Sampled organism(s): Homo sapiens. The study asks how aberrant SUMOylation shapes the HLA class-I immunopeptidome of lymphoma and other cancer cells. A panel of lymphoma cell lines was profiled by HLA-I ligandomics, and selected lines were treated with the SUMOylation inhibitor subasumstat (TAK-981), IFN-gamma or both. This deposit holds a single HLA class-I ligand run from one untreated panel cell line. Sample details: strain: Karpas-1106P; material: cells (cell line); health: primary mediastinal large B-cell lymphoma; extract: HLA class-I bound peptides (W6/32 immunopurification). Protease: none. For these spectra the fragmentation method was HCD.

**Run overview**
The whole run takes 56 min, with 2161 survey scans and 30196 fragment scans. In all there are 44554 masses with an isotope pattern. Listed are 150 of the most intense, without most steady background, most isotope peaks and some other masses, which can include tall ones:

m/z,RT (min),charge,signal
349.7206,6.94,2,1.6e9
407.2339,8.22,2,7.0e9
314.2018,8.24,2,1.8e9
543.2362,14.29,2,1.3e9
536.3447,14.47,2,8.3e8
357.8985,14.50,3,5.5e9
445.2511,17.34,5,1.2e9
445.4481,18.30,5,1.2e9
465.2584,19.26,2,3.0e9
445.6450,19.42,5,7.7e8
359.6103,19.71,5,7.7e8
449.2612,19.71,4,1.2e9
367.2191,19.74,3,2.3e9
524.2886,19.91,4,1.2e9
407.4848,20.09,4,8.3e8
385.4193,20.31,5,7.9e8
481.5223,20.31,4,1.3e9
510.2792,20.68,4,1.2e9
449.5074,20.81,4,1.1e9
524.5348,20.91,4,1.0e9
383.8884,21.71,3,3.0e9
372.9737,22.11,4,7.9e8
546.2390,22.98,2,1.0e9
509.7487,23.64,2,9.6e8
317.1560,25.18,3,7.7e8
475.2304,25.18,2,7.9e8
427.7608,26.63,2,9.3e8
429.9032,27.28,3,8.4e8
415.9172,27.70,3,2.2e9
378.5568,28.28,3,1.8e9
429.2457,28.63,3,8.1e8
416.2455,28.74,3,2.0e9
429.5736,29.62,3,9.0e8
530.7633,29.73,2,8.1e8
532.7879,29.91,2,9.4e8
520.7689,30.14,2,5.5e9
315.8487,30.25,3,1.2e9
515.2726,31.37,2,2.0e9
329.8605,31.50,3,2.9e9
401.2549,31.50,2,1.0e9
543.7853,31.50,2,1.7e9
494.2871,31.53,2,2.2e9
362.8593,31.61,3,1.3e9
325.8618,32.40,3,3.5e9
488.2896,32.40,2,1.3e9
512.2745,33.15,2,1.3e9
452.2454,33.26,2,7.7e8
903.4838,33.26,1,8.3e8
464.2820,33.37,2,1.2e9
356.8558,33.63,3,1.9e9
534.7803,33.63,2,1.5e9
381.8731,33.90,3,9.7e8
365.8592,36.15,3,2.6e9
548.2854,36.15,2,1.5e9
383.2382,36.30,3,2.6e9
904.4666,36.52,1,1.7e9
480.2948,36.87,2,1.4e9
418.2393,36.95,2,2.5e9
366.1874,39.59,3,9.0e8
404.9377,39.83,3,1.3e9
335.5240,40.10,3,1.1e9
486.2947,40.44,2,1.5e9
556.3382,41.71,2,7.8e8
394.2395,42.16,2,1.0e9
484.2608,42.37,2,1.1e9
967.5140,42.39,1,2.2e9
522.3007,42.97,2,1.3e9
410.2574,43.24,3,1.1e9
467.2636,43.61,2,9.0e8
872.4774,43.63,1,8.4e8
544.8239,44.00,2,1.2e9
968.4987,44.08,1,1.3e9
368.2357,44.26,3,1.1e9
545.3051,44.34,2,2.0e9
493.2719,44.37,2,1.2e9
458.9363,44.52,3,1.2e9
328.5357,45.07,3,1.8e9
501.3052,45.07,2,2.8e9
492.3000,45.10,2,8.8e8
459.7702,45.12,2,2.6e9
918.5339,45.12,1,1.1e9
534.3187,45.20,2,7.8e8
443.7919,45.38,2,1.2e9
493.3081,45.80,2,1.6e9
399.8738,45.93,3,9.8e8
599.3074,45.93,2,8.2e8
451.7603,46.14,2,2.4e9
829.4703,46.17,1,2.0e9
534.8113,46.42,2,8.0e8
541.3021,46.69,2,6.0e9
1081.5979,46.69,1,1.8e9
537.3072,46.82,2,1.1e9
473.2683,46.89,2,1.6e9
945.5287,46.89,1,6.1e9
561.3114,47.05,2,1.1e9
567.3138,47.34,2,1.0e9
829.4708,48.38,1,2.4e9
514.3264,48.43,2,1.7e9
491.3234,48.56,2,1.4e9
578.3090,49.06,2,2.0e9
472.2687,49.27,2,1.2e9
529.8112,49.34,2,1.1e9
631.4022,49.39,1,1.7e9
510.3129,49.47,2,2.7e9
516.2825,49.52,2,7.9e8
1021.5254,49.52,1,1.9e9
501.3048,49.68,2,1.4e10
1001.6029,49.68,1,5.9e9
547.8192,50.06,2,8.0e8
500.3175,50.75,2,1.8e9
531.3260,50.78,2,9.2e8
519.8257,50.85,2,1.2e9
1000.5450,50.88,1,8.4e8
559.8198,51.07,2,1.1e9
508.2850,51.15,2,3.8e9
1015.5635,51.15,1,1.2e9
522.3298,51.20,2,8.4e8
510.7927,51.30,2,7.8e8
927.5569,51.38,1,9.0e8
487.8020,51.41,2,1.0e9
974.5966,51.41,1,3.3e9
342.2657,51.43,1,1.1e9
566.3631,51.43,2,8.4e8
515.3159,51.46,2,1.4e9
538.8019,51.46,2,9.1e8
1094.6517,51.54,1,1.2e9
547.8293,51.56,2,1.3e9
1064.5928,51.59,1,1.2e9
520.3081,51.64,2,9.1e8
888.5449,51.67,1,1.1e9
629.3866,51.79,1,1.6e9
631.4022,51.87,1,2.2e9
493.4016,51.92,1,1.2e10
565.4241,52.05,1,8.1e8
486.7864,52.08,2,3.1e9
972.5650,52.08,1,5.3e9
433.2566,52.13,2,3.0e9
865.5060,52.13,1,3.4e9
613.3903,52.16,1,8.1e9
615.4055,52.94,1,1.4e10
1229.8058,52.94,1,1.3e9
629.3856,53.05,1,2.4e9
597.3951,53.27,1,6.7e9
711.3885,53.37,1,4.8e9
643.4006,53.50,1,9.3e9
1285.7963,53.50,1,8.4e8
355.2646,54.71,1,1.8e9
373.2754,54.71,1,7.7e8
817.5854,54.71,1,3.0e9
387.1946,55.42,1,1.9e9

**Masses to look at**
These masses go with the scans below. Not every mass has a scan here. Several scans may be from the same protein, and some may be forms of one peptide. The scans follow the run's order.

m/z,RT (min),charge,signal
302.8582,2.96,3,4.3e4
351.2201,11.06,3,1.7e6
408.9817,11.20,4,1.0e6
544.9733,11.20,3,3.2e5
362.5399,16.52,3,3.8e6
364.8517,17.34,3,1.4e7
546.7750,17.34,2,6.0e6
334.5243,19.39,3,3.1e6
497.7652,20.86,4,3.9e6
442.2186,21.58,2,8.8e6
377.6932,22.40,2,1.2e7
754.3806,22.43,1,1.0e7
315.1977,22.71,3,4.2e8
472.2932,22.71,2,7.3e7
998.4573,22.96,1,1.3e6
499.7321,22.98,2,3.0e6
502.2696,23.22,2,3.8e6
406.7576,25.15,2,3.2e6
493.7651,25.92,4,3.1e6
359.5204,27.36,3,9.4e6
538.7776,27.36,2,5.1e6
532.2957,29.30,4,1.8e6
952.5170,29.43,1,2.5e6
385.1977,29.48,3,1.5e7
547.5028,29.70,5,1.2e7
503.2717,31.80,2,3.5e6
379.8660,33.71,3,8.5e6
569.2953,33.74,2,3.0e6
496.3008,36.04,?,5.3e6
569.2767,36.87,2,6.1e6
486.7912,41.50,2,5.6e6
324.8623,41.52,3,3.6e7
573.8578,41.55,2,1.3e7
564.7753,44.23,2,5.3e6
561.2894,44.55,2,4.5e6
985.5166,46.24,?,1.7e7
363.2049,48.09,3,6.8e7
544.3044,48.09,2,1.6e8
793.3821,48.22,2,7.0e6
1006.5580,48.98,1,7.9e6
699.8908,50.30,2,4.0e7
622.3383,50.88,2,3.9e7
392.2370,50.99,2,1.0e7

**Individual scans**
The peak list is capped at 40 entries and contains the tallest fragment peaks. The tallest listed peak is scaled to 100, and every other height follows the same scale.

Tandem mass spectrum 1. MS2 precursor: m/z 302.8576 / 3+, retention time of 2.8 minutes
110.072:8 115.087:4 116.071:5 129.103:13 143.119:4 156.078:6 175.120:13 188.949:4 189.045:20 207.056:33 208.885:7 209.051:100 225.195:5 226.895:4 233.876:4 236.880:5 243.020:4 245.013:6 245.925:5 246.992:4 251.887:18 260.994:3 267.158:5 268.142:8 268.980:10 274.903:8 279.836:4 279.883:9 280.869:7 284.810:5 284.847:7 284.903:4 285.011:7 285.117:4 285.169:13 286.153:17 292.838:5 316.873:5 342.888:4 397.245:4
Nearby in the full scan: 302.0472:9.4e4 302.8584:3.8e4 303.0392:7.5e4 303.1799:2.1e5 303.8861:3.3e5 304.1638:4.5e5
Peak assignments: nothing assigned
Proposed peptide: unknown

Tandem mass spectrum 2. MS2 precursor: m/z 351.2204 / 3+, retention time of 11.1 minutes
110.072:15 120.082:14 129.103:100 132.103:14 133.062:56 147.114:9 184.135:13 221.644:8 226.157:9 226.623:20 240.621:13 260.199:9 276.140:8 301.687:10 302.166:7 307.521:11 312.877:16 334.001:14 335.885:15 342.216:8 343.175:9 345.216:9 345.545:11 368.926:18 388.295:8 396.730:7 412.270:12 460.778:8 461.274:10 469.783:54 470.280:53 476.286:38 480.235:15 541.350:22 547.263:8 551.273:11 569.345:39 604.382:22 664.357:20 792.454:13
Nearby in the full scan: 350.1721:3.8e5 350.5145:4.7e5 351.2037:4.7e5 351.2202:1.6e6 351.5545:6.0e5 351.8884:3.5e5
Peak assignments: 110.072 is imm H; 132.103 is y1; 240.621 is b4++; 260.199 is y2; 276.140 is b5++; 312.877 is y8+++; 343.175 is b3; 345.216 is p-H2O+++; 345.545 is p-NH3+++; 388.295 is y3; 396.730 is b7++; 460.778 is b8++; 480.235 is b4; 551.273 is b5; 664.357 is b6; 792.454 is b7
Proposed peptide: DARHAIKKI
Confidence: near certain, 99%
Alternatives: n/a
Source protein: Mediator of RNA polymerase II transcription subunit 12 (MED12, Q93074)

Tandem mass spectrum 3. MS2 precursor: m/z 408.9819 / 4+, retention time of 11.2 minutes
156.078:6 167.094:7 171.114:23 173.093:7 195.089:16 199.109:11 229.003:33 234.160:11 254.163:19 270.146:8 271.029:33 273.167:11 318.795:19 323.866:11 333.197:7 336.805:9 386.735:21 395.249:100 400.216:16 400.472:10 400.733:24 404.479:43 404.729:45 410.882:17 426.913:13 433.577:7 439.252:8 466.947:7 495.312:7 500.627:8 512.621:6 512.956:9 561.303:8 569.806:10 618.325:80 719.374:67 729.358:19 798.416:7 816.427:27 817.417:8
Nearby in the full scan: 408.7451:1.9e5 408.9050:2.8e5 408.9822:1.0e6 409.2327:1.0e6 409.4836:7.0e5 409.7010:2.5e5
Peak assignments: 167.094 is int. GH-CO; 171.114 is int. PT-CO; 195.089 is int. GH; 199.109 is int. PT; 254.163 is b2; 273.167 is b7+++; 400.733 is b7-NH3++; 404.479 is p-H2O++++; 404.729 is p-NH3++++; 439.252 is b12+++; 495.312 is b4; 500.627 is b14+++; 512.621 is y14+++; 512.956 is y14+++ isotope; 561.303 is y5; 569.806 is y11++; 618.325 is y6; 719.374 is y7; 798.416 is y8-H2O; 816.427 is y8
Proposed peptide: PRLQKGHPTGSRLAD
Confidence: near certain, 99%
Alternatives: n/a
Source protein: Zinc finger CCCH domain-containing protein 4 (ZC3H4, Q9UPT8)

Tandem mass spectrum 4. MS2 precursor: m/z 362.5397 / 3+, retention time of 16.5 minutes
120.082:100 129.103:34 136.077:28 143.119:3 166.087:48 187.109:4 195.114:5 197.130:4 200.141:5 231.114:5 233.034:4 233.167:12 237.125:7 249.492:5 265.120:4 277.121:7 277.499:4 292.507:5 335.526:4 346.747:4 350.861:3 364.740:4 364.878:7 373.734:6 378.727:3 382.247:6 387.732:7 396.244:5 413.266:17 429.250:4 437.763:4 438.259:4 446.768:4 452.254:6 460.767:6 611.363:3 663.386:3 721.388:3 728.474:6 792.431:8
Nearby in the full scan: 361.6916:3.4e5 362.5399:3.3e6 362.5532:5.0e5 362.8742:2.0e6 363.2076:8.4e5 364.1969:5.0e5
Peak assignments: 120.082 is imm F; 136.077 is imm Y; 166.087 is y1; 200.141 is b2; 237.125 is int. TY-CO; 265.120 is int. TY; 277.121 is y2-H2O; 382.247 is b4-NH3; 387.732 is b7-NH3++; 396.244 is b7++; 452.254 is b8-NH3++; 460.767 is b8++
Proposed peptide: KAKAKTYEF
Confidence: very likely, 90%
Alternatives: n/a
Source protein: Chromobox protein homolog 8 (CBX8, Q9HC52)

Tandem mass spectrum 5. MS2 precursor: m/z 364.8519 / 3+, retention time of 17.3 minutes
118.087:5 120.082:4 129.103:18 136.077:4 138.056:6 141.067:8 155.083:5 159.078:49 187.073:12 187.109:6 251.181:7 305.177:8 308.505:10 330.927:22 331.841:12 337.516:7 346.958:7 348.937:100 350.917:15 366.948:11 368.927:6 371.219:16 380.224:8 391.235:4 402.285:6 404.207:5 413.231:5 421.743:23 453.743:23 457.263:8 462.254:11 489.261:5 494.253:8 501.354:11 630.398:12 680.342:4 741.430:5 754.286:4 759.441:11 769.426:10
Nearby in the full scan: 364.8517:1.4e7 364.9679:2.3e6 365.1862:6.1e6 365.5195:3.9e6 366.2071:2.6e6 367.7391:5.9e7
Peak assignments: 118.087 is y1; 159.078 is a2; 187.073 is b2; 251.181 is y4++; 371.219 is y6-H2O++; 380.224 is y6++; 402.285 is y3; 421.743 is y7-CH4SO++; 453.743 is y7++; 457.263 is y8-CH4SO++; 489.261 is y8++; 501.354 is y4; 630.398 is y5; 741.430 is y6-H2O; 759.441 is y6
Proposed peptide: DAM[Oxidation]EEVRKV
Confidence: near certain, 99%
Alternatives: n/a
Source protein: G-protein coupled receptor-associated protein LMBRD2 (LMBRD2, Q68DH5)

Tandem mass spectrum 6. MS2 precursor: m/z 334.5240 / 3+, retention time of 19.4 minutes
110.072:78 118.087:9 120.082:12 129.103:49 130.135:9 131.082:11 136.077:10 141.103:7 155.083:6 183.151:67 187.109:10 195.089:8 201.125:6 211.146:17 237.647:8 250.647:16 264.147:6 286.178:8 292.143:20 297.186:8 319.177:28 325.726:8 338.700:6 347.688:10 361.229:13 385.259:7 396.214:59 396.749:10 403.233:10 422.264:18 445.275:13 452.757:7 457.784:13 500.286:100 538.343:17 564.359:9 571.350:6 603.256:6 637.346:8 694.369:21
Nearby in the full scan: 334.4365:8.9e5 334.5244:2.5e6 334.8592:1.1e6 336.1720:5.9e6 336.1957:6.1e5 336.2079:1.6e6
Peak assignments: 110.072 is imm H; 155.083 is int. PG; 183.151 is a2; 195.089 is int. GH; 211.146 is b2; 250.647 is y4++; 292.143 is int. PGH; 319.177 is y5++; 347.688 is y6++; 396.214 is y7++; 403.233 is y3; 452.757 is y8++; 500.286 is y4; 637.346 is y5; 694.369 is y6
Proposed peptide: PLPGHPLRD
Confidence: near certain, 98%
Alternatives: n/a
Source protein: Zinc finger CCCH domain-containing protein 4 (ZC3H4, Q9UPT8)

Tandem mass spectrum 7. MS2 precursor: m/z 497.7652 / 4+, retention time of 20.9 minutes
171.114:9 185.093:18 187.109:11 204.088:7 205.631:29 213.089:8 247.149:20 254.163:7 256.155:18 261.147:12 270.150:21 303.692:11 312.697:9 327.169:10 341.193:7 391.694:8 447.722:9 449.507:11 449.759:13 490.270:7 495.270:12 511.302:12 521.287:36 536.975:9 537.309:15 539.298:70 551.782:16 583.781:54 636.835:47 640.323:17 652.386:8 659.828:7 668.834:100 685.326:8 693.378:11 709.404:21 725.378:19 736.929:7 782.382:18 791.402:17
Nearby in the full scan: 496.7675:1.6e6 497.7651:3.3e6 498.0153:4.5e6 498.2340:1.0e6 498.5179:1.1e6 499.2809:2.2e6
Peak assignments: 171.114 is int. LG; 185.093 is int. SP; 254.163 is b2; 261.147 is b5-H2O++; 270.150 is b5++; 341.193 is b3; 511.302 is a5; 521.287 is b5-H2O; 539.298 is b5; 551.782 is y11-CH4SO++; 583.781 is y11++; 636.835 is y13-CH4SO++; 640.323 is y12++; 652.386 is b6; 659.828 is y13-H2O++; 668.834 is y13++; 693.378 is y14-CH4SO++; 709.404 is b7; 725.378 is y14++
Proposed peptide: PRSPTLGIARTPM[Oxidation]KTSSGD
Confidence: very likely, 90%
Alternatives: n/a
Source protein: Cell division cycle-associated protein 3 (CDCA3, Q99618)

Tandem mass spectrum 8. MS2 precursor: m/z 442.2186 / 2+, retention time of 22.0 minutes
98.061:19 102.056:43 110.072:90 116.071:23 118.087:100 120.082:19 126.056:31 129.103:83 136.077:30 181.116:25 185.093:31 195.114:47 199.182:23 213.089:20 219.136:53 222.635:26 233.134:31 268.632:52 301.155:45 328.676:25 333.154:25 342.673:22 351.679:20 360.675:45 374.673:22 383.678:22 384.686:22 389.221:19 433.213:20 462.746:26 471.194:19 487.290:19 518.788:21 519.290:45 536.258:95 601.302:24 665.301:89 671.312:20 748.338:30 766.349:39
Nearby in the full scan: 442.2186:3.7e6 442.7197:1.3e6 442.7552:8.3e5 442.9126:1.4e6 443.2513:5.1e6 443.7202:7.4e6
Peak assignments: 102.056 is imm E; 118.087 is y1; 195.114 is b2; 219.136 is y2; 389.221 is b4; 433.213 is p-H2O++; 471.194 is int. PPM[Oxidation]E; 536.258 is b5; 601.302 is b6-CH4SO; 665.301 is b6; 671.312 is y6-H2O; 748.338 is b7-H2O; 766.349 is b7
Proposed peptide: PPPPM[Oxidation]ETV
Confidence: very likely, 90%
Alternatives: n/a
Source protein: Importin subunit alpha-4 (KPNA3, O00505)

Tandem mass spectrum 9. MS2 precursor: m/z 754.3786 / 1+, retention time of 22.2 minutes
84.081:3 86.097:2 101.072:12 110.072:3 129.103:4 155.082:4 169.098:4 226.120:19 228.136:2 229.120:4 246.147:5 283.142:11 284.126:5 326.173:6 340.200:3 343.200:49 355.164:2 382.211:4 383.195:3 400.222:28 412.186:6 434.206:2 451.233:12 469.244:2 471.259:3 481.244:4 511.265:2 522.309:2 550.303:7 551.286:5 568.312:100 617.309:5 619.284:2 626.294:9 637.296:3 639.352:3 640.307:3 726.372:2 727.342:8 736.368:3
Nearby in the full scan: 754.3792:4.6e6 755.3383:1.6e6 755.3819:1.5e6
Peak assignments: 101.072 is imm Q; 155.082 is int. GP; 169.098 is int. AP; 226.120 is int. PQ; 228.136 is y2-H2O; 246.147 is y2; 283.142 is int. GPQ; 284.126 is b3; 343.200 is y3; 355.164 is b4; 382.211 is y4-H2O; 383.195 is y4-NH3; 400.222 is y4; 412.186 is b5; 451.233 is int. PAGPQ; 471.259 is y5; 551.286 is y6-NH3; 568.312 is y6; 619.284 is b7-H2O; 637.296 is b7; 639.352 is y7; 736.368 is p-H2O
Proposed peptide: DAPAGPQV
Confidence: near certain, 99%
Alternatives: n/a
Source protein: Ankyrin repeat and MYND domain-containing protein 2 (ANKMY2, Q8IV38)

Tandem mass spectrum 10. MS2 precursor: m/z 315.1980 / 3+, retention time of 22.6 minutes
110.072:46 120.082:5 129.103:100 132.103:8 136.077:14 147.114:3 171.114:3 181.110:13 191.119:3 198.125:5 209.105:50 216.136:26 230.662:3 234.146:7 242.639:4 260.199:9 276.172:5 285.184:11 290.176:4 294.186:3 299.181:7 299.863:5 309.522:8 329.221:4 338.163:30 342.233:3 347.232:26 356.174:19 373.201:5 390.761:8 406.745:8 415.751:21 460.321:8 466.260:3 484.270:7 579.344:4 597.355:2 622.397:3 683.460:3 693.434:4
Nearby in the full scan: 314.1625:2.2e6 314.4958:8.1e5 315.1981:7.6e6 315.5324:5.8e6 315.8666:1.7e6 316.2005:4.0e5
Peak assignments: 110.072 is imm H; 120.082 is imm F; 132.103 is y1; 181.110 is a2; 198.125 is int. SK-H2O; 209.105 is b2; 216.136 is int. SK; 230.662 is y4++; 242.639 is b4++; 260.199 is y2; 276.172 is int. FK; 290.176 is b5-H2O++; 299.181 is b5++; 309.522 is p-NH3+++; 329.221 is y3-H2O; 338.163 is b3-H2O; 347.232 is y3; 356.174 is b3; 406.745 is b7++; 460.321 is y4; 466.260 is b4-H2O; 484.270 is b4; 579.344 is b5-H2O; 597.355 is b5
Proposed peptide: HAFKISKI
Confidence: near certain, 99%
Alternatives: n/a
Source protein: U3 small nucleolar RNA-associated protein 4 homolog (UTP4, Q969X6)

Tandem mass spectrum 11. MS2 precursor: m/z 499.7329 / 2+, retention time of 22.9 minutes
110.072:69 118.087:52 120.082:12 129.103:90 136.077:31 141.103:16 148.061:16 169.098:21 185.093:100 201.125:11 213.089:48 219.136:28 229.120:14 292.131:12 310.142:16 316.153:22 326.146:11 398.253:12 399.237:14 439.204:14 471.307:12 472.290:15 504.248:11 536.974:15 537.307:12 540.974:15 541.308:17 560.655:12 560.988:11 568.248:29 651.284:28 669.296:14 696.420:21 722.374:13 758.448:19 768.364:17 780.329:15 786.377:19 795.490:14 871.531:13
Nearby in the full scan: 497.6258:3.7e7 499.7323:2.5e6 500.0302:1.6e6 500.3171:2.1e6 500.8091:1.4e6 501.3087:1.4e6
Against scan 8, the neutral mass is about 115.03 Da heavier. The peaks in common include that scan's y1 and y2. Shifted by that mass: scan 8's b2 to 310.142 (b3 here), b4 to 504.248 (b5 here), b5 to 651.284 (b6 here), b6 to 780.329 (b7 here).
Peak assignments: 118.087 is y1; 185.093 is a2; 201.125 is y2-H2O; 213.089 is b2; 219.136 is y2; 292.131 is b3-H2O; 310.142 is b3; 439.204 is int. PPPM[Oxidation]; 504.248 is b5; 568.248 is int. PPPM[Oxidation]E; 651.284 is b6; 669.296 is int. PPPM[Oxidation]ET; 722.374 is y7-CH4SO; 768.364 is y7-H2O; 780.329 is b7; 786.377 is y7
Proposed peptide: DPPPPM[Oxidation]ETV
Confidence: near certain, 99%
Alternatives: n/a
Source protein: Importin subunit alpha-4 (KPNA3, O00505)

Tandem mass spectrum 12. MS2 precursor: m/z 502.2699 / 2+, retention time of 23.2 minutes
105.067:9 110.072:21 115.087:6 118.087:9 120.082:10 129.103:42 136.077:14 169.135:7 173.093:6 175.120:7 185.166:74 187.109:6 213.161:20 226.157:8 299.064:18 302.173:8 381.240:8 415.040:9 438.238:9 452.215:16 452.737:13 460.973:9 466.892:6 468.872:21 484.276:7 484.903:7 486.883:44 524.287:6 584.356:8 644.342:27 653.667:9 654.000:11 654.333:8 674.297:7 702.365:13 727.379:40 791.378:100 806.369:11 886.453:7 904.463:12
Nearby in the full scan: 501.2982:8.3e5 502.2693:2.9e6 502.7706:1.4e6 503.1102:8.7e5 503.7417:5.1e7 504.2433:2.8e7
Peak assignments: 118.087 is y1; 185.166 is a2; 187.109 is y2-H2O; 213.161 is b2; 302.173 is y3; 452.737 is y8++; 644.342 is y6; 702.365 is b6; 727.379 is y7-CH4SO; 791.378 is y7; 886.453 is b8; 904.463 is y8
Proposed peptide: VIM[Oxidation]DRAPSV
Confidence: near certain, 99%
Alternatives: n/a
Source protein: Zinc finger protein 106 (ZNF106, Q9H2Y7)

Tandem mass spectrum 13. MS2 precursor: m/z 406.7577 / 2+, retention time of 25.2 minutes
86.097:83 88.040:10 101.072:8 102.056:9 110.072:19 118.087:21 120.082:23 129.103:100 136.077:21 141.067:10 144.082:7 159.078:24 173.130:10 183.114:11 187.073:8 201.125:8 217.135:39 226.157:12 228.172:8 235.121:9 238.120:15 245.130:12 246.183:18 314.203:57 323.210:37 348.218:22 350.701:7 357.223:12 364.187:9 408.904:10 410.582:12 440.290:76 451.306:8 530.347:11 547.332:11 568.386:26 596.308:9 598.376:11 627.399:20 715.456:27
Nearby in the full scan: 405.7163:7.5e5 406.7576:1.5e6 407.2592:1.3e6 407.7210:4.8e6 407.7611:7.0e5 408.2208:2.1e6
Peak assignments: nothing assigned
Proposed peptide: no peptide assigned

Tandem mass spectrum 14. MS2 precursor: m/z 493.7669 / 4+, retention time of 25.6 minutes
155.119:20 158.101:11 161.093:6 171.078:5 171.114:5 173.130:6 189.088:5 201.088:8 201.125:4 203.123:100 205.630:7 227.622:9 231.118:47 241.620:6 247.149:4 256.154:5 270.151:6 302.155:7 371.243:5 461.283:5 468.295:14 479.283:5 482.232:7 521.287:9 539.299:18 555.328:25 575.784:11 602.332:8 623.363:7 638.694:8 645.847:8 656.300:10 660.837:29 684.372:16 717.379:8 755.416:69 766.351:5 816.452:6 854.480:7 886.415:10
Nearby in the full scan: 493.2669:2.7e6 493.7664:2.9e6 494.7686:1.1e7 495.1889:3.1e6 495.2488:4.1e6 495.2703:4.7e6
Relative to scan 7, this peptide measures about 15.99 Da lighter. Shared peaks include scan 7's b5 and b5++. Shifted by that mass, divided by the ion's charge: that scan's y11++ to 575.784, y13++ to 660.837, y14++ to 717.379.
Peak assignments: 270.151 is b5++; 521.287 is b5-H2O; 539.299 is b5; 575.784 is y11++; 660.837 is y13++; 717.379 is y14++
Proposed peptide: PRSPTLGIARTPMKTSSGD
Confidence: toss-up, 60%
Alternatives: n/a
Source protein: Cell division cycle-associated protein 3 (CDCA3, Q99618), if the peptide is right

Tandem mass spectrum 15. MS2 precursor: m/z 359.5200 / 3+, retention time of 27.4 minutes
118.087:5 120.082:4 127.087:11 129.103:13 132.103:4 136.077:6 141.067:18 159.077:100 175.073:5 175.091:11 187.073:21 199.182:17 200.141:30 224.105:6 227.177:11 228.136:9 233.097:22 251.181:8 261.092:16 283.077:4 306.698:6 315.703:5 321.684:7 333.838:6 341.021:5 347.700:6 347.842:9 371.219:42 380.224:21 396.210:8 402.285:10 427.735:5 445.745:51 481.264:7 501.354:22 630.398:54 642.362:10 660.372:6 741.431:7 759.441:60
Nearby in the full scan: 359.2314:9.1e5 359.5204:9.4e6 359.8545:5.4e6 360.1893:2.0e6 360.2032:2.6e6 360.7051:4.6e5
Relative to scan 5, this peptide measures about 16.00 Da lighter. The peaks in common include scan 5's b2, y1, y3, y4, y4++, y5, y6 and y6++. Moved by the same mass, divided by the ion's charge: scan 5's y7++ to 445.745, y8++ to 481.264.
Peak assignments: 118.087 is y1; 159.077 is a2; 187.073 is b2; 233.097 is int. ME-CO; 251.181 is y4++; 261.092 is int. ME; 306.698 is y5-H2O++; 315.703 is y5++; 371.219 is y6-H2O++; 380.224 is y6++; 402.285 is y3; 445.745 is y7++; 481.264 is y8++; 501.354 is y4; 630.398 is y5; 741.431 is y6-H2O; 759.441 is y6
Proposed peptide: DAMEEVRKV
Confidence: near certain, 99%
Alternatives: n/a
Source protein: G-protein coupled receptor-associated protein LMBRD2 (LMBRD2, Q68DH5)

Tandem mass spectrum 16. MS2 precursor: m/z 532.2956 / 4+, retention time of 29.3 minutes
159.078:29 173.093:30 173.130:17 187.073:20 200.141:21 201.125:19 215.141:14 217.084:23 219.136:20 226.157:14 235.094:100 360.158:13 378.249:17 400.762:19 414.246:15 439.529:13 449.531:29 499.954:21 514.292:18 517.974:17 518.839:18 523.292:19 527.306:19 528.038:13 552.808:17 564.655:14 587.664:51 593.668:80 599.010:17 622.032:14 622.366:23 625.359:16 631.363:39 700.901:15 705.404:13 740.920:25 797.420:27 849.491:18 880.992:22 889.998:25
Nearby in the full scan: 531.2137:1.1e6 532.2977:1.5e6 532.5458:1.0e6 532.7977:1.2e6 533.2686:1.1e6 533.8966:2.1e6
Peak assignments: 173.130 is int. SL-CO; 200.141 is int. KA; 201.125 is int. SL; 215.141 is int. LT; 217.084 is y2-H2O; 226.157 is int. KP; 235.094 is y2; 499.954 is b13+++; 528.038 is p-NH3++++; 552.808 is b9++; 564.655 is b15+++; 593.668 is b16+++; 631.363 is b17+++; 700.901 is b12++; 740.920 is b13-NH3++; 880.992 is b16-H2O++; 889.998 is b16++
Proposed peptide: [Acetyl]-M[Oxidation]NRLFGKAKPKAPPPSLTD
Confidence: likely, 70%
Alternatives: n/a
Source protein: Charged multivesicular body protein 5 (CHMP5, Q9NZZ3), if the peptide is right

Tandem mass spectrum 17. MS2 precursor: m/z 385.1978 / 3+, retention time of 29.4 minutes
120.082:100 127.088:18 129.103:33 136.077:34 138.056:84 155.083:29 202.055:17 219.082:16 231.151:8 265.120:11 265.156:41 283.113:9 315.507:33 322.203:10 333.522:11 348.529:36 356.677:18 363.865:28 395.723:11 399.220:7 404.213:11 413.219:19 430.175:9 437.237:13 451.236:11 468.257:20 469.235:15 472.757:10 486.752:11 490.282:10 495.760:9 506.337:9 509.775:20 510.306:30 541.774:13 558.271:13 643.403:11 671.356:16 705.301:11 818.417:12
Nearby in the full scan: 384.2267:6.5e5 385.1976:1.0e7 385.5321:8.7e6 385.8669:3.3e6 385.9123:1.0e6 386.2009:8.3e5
Peak assignments: 120.082 is imm F; 136.077 is imm Y; 155.083 is b2-CH4SO; 219.082 is b2; 265.156 is y2; 322.203 is y5++; 363.865 is p-CH4SO+++; 430.175 is int. YEH; 468.257 is y7++; 506.337 is y4; 509.775 is y8-CH4SO++; 541.774 is y8++; 558.271 is int. YEHK; 643.403 is y5
Proposed peptide: AM[Oxidation]YEHKIFV
Confidence: near certain, 99%
Alternatives: n/a
Source protein: Glucose-6-phosphate isomerase (GPI, P06744)

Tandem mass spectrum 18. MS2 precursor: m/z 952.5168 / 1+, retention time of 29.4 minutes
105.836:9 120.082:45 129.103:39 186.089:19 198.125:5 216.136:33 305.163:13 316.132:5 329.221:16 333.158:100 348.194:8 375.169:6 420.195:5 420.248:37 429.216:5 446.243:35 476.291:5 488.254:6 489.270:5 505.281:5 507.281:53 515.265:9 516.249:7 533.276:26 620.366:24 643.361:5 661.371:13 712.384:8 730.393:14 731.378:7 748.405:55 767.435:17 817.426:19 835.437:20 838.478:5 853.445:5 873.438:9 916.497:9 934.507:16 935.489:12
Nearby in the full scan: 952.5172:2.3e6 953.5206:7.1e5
Peak assignments: 120.082 is imm F; 186.089 is b2; 198.125 is int. SK-H2O; 216.136 is int. SK; 305.163 is a3; 329.221 is int. LSK; 333.158 is b3; 348.194 is int. FLS; 420.248 is y4; 429.216 is b4-NH3; 446.243 is b4; 476.291 is int. FLSK; 489.270 is y5-H2O; 505.281 is a5; 507.281 is y5; 515.265 is b5-H2O; 516.249 is b5-NH3; 533.276 is b5; 620.366 is y6; 643.361 is b6-H2O; 661.371 is b6; 730.393 is b7-H2O; 731.378 is b7-NH3; 748.405 is b7; 767.435 is y7; 817.426 is b8-H2O; 835.437 is b8; 838.478 is y8; 934.507 is p-H2O; 935.489 is p-NH3
Proposed peptide: NAFLSKSSV
Confidence: near certain, 99%
Alternatives: n/a
Source protein: E3 ubiquitin-protein ligase RNF213 (RNF213, Q63HN8)

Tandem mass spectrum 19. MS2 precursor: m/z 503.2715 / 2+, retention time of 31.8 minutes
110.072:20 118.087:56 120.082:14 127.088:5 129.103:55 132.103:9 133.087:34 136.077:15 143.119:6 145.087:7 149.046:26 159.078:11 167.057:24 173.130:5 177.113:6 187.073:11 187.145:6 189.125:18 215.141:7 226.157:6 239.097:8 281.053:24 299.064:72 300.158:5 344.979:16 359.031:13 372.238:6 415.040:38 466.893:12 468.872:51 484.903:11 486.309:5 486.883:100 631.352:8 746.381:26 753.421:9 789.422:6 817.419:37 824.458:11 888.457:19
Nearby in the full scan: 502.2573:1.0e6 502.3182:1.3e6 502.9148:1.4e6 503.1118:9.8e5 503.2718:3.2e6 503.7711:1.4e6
Peak assignments: 118.087 is y1; 189.125 is y2; 300.158 is int. LDA; 631.352 is b5; 746.381 is b6; 753.421 is b7-CH4SO; 789.422 is a7; 817.419 is b7; 824.458 is b8-CH4SO; 888.457 is b8
Proposed peptide: KLM[Oxidation]ELDAAV
Confidence: near certain, 99%
Alternatives: n/a
Source protein: Nesprin-1 (SYNE1, Q8NF91)

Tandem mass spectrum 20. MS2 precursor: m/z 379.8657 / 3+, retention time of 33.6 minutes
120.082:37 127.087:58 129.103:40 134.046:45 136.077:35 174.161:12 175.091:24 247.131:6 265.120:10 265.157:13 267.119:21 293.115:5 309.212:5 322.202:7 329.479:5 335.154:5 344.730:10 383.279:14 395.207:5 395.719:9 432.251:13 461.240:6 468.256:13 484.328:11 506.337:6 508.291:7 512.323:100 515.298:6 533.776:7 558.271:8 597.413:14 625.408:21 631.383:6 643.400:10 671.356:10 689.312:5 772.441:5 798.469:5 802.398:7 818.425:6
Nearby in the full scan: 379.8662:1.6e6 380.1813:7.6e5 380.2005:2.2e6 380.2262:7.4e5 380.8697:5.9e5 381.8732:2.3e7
Relative to scan 17, this peptide measures about 16.00 Da lighter. The peaks in common include scan 17's y2, y4, y5, y5++ and y7++. Shifted by that mass, divided by the ion's charge: that scan's y8++ to 533.776.
Peak assignments: 120.082 is imm F; 136.077 is imm Y; 175.091 is a2; 265.157 is y2; 322.202 is y5++; 395.207 is int. EHK; 468.256 is y7++; 506.337 is y4; 508.291 is int. EHKI; 533.776 is y8++; 558.271 is int. YEHK; 643.400 is y5; 772.441 is y6
Proposed peptide: AMYEHKIFV
Confidence: near certain, 99%
Alternatives: n/a
Source protein: Glucose-6-phosphate isomerase (GPI, P06744)

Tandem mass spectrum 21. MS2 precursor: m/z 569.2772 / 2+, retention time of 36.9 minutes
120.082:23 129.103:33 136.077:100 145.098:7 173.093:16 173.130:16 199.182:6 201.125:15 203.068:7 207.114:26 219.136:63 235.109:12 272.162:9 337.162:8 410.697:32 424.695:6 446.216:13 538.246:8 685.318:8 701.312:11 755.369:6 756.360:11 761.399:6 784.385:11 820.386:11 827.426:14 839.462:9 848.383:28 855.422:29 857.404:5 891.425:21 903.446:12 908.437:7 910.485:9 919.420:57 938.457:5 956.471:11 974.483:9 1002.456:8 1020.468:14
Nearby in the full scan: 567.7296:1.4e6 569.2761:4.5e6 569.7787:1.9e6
Peak assignments: 120.082 is imm F; 136.077 is imm Y; 145.098 is int. AT-CO; 173.093 is int. AT; 201.125 is y2-H2O; 207.114 is a2; 219.136 is y2; 235.109 is b2; 272.162 is y3-H2O; 424.695 is b6++; 538.246 is b4; 701.312 is b5; 784.385 is b6-CH4SO; 820.386 is a6; 848.383 is b6; 855.422 is b7-CH4SO; 891.425 is a7; 903.446 is y7; 910.485 is y8-CH4SO; 919.420 is b7; 956.471 is y8-H2O; 974.483 is y8; 1002.456 is b8-H2O; 1020.468 is b8
Proposed peptide: YAM[Oxidation]RYFATV
Confidence: near certain, 99%
Alternatives: n/a
Source protein: Unconventional myosin-Va (MYO5A, Q9Y4I1) (or a close relative)

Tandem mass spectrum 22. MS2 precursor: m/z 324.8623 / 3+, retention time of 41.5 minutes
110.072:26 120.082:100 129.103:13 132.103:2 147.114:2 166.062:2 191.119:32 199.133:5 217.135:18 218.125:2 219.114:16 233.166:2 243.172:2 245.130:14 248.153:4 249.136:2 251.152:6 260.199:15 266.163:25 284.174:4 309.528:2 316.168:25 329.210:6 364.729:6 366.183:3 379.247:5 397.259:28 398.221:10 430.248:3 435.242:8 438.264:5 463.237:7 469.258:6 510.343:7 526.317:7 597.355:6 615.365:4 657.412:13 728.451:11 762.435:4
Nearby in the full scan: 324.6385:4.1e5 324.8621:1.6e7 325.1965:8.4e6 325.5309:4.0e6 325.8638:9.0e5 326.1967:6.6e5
Peak assignments: 110.072 is imm H; 120.082 is imm F; 132.103 is y1; 191.119 is int. FA-CO; 199.133 is y3++; 217.135 is a2; 219.114 is int. FA; 243.172 is y2-NH3; 245.130 is b2; 251.152 is int. IH; 260.199 is y2; 266.163 is int. HK; 316.168 is b3; 329.210 is y5++; 364.729 is y6++; 366.183 is int. FAF; 379.247 is y3-H2O; 397.259 is y3; 398.221 is int. FIH; 435.242 is a4; 438.264 is y7++; 463.237 is b4; 469.258 is int. AFIH; 510.343 is y4; 526.317 is int. FIHK; 657.412 is y5; 728.451 is y6
Proposed peptide: PFAFIHKI
Confidence: near certain, 99%
Alternatives: n/a
Source protein: Lysine-specific demethylase 5B (KDM5B, Q9UGL1)

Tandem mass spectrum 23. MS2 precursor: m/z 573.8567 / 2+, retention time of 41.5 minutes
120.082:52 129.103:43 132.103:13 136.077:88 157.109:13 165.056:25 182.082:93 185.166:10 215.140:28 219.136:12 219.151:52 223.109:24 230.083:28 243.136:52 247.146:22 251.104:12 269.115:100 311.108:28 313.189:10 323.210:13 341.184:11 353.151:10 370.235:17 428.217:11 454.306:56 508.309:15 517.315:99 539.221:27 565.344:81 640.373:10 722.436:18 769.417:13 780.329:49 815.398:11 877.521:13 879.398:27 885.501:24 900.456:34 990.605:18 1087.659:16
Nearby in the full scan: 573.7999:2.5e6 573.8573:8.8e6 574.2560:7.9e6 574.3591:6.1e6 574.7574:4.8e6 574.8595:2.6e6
Peak assignments: nothing assigned
Proposed peptide: no reliable match

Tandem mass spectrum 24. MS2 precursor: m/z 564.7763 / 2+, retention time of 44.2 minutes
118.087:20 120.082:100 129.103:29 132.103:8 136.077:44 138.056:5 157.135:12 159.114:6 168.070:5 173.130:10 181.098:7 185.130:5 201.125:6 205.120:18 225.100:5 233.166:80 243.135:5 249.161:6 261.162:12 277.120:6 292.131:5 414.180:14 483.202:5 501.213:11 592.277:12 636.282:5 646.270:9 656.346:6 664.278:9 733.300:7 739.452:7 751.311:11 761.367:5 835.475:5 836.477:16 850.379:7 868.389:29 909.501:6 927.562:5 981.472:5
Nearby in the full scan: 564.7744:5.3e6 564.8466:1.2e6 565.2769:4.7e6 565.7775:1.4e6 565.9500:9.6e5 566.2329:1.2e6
Peak assignments: 118.087 is y1; 120.082 is imm F; 136.077 is imm Y; 205.120 is y2; 225.100 is int. HS; 233.166 is a2; 261.162 is b2; 277.120 is int. FE; 414.180 is int. FEH; 501.213 is int. FEHS; 592.277 is y5; 761.367 is b6; 850.379 is y7-H2O; 868.389 is y7; 981.472 is y8
Proposed peptide: FIFEHSYSV
Confidence: near certain, 99%
Alternatives: n/a
Source protein: THAP domain-containing protein 6 (THAP6, Q8TBB0)

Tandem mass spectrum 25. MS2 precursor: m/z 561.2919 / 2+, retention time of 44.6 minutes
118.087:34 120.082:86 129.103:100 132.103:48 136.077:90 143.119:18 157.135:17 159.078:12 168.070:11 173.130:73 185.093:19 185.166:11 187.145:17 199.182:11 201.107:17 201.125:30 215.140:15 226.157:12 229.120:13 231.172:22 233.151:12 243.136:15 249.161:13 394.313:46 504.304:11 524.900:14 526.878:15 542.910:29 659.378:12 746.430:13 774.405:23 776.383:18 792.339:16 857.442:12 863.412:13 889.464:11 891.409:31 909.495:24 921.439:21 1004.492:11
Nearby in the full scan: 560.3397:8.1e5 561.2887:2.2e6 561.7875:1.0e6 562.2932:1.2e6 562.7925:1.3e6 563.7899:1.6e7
Peak assignments: 118.087 is y1; 136.077 is imm Y; 185.093 is a2; 231.172 is y2; 746.430 is y6; 776.383 is int. PYERMV; 792.339 is b6; 863.412 is a7; 891.409 is b7; 909.495 is y7; 1004.492 is b8
Proposed peptide: DPYERMVLV
Confidence: near certain, 99%
Alternatives: n/a
Source protein: Oxysterol-binding protein-related protein 6 (OSBPL6, Q9BZF3)

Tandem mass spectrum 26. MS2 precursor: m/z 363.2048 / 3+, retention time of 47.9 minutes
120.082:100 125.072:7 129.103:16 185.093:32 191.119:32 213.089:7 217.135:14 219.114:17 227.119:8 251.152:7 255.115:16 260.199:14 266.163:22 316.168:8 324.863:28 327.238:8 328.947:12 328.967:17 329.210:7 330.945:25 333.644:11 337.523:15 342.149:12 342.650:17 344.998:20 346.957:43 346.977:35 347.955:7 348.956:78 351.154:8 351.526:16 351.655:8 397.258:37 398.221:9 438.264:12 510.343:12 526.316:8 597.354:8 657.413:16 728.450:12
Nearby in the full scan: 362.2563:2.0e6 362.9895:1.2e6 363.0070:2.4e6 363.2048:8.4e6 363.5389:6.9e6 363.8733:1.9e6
Compared with scan 22, the neutral mass is about 115.03 Da heavier. Shared peaks include that scan's y2, y3, y4, y5, y5++, y6 and y7++.
Peak assignments: 120.082 is imm F; 185.093 is a2; 213.089 is b2; 260.199 is y2; 316.168 is int. PFA; 324.863 is y8+++; 329.210 is y5++; 342.149 is b3-H2O; 397.258 is y3; 398.221 is int. FIH; 438.264 is y7++; 510.343 is y4; 526.316 is int. FIHK; 657.413 is y5; 728.450 is y6
Proposed peptide: DPFAFIHKI
Confidence: near certain, 99%
Alternatives: n/a
Source protein: Lysine-specific demethylase 5B (KDM5B, Q9UGL1)

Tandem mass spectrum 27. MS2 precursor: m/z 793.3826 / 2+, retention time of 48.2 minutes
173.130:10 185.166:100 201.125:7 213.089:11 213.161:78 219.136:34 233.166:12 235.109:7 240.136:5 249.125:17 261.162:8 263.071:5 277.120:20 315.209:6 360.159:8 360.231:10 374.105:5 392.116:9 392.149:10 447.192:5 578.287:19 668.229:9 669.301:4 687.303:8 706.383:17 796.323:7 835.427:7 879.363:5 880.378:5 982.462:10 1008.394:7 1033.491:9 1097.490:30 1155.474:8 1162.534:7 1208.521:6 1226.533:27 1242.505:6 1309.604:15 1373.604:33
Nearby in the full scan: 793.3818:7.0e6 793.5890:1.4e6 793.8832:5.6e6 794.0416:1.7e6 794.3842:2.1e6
Peak assignments: 185.166 is a2; 201.125 is y2-H2O; 213.089 is int. PD; 213.161 is b2; 219.136 is y2; 233.166 is int. LF-CO; 235.109 is int. FS; 249.125 is int. FE-CO; 261.162 is int. LF; 263.071 is int. DM[Oxidation]; 277.120 is int. FE; 360.159 is int. PDF; 360.231 is b3; 374.105 is int. EDM[Oxidation]-H2O; 392.116 is int. EDM[Oxidation]; 392.149 is int. FED; 447.192 is int. PDFS; 578.287 is y5; 687.303 is y11++; 706.383 is y6; 835.427 is y7; 880.378 is b7; 982.462 is y8; 1033.491 is y9-CH4SO; 1097.490 is y9; 1162.534 is y10-CH4SO; 1208.521 is y10-H2O; 1226.533 is y10; 1309.604 is y11-CH4SO; 1373.604 is y11
Proposed peptide: VLFEDM[Oxidation]EKPDFSL
Confidence: near certain, 99%
Alternatives: n/a
Source protein: Mediator of RNA polymerase II transcription subunit 12 (MED12, Q93074)

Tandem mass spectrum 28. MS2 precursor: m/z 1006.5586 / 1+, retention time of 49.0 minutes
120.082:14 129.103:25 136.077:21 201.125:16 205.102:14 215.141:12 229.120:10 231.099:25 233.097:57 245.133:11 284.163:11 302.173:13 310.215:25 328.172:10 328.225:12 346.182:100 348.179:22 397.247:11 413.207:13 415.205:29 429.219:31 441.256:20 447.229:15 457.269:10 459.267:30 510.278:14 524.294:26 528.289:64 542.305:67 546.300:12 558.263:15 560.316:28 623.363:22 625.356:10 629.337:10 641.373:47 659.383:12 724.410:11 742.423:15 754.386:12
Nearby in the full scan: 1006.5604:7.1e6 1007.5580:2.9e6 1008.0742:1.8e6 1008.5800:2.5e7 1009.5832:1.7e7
Peak assignments: 201.125 is int. TV; 205.102 is a2; 215.141 is int. LT; 229.120 is y2-H2O; 231.099 is int. TE; 233.097 is b2; 245.133 is int. ML; 284.163 is int. TVT-H2O; 302.173 is int. TVT; 310.215 is int. LLT-H2O; 328.225 is int. LLT; 346.182 is b3; 348.179 is y3; 441.256 is b4-H2O; 459.267 is b4; 542.305 is b5-H2O; 560.316 is b5; 641.373 is b6-H2O; 659.383 is b6; 742.423 is b7-H2O
Proposed peptide: TMLLTVTEV
Confidence: near certain, 98%
Alternatives: n/a
Source protein: Nesprin-1 (SYNE1, Q8NF91)

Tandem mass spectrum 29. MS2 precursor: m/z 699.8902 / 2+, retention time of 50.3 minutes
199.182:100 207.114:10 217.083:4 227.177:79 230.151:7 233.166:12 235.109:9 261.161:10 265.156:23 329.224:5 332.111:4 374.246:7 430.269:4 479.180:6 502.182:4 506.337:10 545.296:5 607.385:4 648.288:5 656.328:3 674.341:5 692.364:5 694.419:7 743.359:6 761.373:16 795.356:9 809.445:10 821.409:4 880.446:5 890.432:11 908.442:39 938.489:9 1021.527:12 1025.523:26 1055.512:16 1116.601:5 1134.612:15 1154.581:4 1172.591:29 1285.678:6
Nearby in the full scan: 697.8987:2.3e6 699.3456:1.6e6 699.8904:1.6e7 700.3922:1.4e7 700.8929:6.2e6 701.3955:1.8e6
Peak assignments: 199.182 is a2; 207.114 is int. FS-CO; 217.083 is int. SE; 227.177 is b2; 230.151 is int. TK; 233.166 is int. LF-CO; 235.109 is int. FS; 261.161 is int. LF; 265.156 is y2; 332.111 is int. SED; 374.246 is b3; 430.269 is int. STKL; 479.180 is int. FSED; 506.337 is y4; 607.385 is y5; 694.419 is y6; 809.445 is y7; 938.489 is y8; 1021.527 is b9; 1025.523 is y9; 1116.601 is b10-H2O; 1134.612 is b10; 1154.581 is y10-H2O; 1172.591 is y10; 1285.678 is y11
Proposed peptide: ILFSEDSTKLFV
Confidence: very likely, 90%
Alternatives: n/a
Source protein: U3 small nucleolar RNA-associated protein 4 homolog (UTP4, Q969X6)

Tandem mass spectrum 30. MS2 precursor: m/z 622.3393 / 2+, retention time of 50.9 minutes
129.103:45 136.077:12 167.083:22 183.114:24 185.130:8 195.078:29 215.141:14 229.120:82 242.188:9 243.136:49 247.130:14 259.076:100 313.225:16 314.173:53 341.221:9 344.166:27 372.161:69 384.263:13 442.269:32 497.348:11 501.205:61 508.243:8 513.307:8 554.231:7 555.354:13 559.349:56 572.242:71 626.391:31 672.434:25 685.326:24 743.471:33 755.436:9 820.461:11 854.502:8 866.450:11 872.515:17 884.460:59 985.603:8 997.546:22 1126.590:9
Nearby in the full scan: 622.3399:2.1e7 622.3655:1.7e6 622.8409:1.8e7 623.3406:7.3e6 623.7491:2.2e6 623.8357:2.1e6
Peak assignments: 185.130 is int. AI; 195.078 is b2-CH4SO; 215.141 is int. LE-CO; 229.120 is y2-H2O; 242.188 is int. IK; 243.136 is int. LE; 247.130 is y2; 259.076 is b2; 313.225 is int. AIK; 314.173 is int. LEA; 344.166 is a3; 372.161 is b3; 384.263 is int. AIKA; 442.269 is int. EAIK; 501.205 is b4; 508.243 is b5-CH4SO; 554.231 is b5-H2O; 559.349 is y5; 572.242 is b5; 672.434 is y6; 685.326 is b6; 743.471 is y7; 820.461 is b8-CH4SO; 854.502 is y8-H2O; 866.450 is b8-H2O; 872.515 is y8; 884.460 is b8; 985.603 is y9; 997.546 is b9; 1126.590 is b10
Proposed peptide: [Gln->pyro-Glu]-QM[Oxidation]LEAIKALEV
Confidence: near certain, 99%
Alternatives: n/a
Source protein: Zinc finger protein 131 (ZNF131, P52739)

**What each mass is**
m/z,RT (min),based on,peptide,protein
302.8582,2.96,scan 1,unknown,-
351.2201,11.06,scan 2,DARHAIKKI,MED12
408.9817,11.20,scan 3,PRLQKGHPTGSRLAD,ZC3H4
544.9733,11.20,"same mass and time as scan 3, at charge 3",PRLQKGHPTGSRLAD,ZC3H4
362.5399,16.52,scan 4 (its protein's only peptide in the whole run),KAKAKTYEF,CBX8 (rests on one peptide)
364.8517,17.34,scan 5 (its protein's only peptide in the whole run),DAM[Oxidation]EEVRKV,LMBRD2 (rests on one peptide)
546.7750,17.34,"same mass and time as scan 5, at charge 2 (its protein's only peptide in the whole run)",DAM[Oxidation]EEVRKV,LMBRD2 (rests on one peptide)
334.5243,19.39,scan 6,PLPGHPLRD,ZC3H4
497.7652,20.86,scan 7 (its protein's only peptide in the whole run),PRSPTLGIARTPM[Oxidation]KTSSGD,CDCA3 (rests on one peptide)
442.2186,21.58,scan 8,PPPPM[Oxidation]ETV,KPNA3
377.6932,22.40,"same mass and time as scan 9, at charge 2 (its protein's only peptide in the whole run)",DAPAGPQV,ANKMY2 (rests on one peptide)
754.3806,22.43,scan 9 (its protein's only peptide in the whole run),DAPAGPQV,ANKMY2 (rests on one peptide)
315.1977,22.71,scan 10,HAFKISKI,UTP4
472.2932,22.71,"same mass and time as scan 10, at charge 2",HAFKISKI,UTP4
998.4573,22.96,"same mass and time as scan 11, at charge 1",DPPPPM[Oxidation]ETV,KPNA3
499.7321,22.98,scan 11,DPPPPM[Oxidation]ETV,KPNA3
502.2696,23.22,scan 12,VIM[Oxidation]DRAPSV,ZNF106
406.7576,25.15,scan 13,unknown,-
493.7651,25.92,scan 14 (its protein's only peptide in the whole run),PRSPTLGIARTPMKTSSGD (uncertain),"CDCA3, if the peptide is right (rests on one peptide)"
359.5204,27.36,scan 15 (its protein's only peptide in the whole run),DAMEEVRKV,LMBRD2 (rests on one peptide)
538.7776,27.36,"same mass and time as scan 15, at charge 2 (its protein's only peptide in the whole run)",DAMEEVRKV,LMBRD2 (rests on one peptide)
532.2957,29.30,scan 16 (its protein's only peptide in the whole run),[Acetyl]-M[Oxidation]NRLFGKAKPKAPPPSLTD (uncertain),"CHMP5, if the peptide is right (rests on one peptide)"
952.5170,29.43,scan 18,NAFLSKSSV,RNF213
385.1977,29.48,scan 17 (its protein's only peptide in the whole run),AM[Oxidation]YEHKIFV,GPI (rests on one peptide)
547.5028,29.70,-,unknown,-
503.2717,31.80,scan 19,KLM[Oxidation]ELDAAV,SYNE1
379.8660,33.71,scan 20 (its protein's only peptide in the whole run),AMYEHKIFV,GPI (rests on one peptide)
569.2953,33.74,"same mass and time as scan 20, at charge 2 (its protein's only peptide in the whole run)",AMYEHKIFV,GPI (rests on one peptide)
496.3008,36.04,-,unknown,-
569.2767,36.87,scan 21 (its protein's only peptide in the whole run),YAM[Oxidation]RYFATV,MYO5A (or a close relative) (rests on one peptide)
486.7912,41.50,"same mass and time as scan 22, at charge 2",PFAFIHKI,KDM5B
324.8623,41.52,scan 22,PFAFIHKI,KDM5B
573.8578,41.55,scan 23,unknown,-
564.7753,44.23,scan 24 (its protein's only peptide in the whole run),FIFEHSYSV,THAP6 (rests on one peptide)
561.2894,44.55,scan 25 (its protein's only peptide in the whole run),DPYERMVLV,OSBPL6 (rests on one peptide)
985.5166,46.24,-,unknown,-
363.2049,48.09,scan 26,DPFAFIHKI,KDM5B
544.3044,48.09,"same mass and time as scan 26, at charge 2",DPFAFIHKI,KDM5B
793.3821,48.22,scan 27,VLFEDM[Oxidation]EKPDFSL,MED12
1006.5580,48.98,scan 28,TMLLTVTEV,SYNE1
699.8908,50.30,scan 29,ILFSEDSTKLFV,UTP4
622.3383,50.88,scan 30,[Gln->pyro-Glu]-QM[Oxidation]LEAIKALEV,ZNF131
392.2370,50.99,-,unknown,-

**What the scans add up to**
- Scans 2 and 27: 2 peptides of Mediator of RNA polymerase II transcription subunit 12 (MED12, Q93074). These scans cover residues 674-686 and 766-774 of its 2177 residues.
- Scans 3 and 6: 2 peptides of Zinc finger CCCH domain-containing protein 4 (ZC3H4, Q9UPT8). These scans cover residues 847-861 and 943-951 of its 1303 residues.
- Scans 8 and 11: 2 peptides of Importin subunit alpha-4 (KPNA3, O00505). These scans cover residues 232-240 of its 521 residues.
- Scans 10 and 29: 2 peptides of U3 small nucleolar RNA-associated protein 4 homolog (UTP4, Q969X6). These scans cover residues 443-454 and 639-646 of its 686 residues.
- Scans 19 and 28: 2 peptides of Nesprin-1 (SYNE1, Q8NF91). These scans cover residues 5475-5483 and 5813-5821 of its 8797 residues.
- Scans 22 and 26: 2 peptides of Lysine-specific demethylase 5B (KDM5B, Q9UGL1). These scans cover residues 44-52 of its 1544 residues.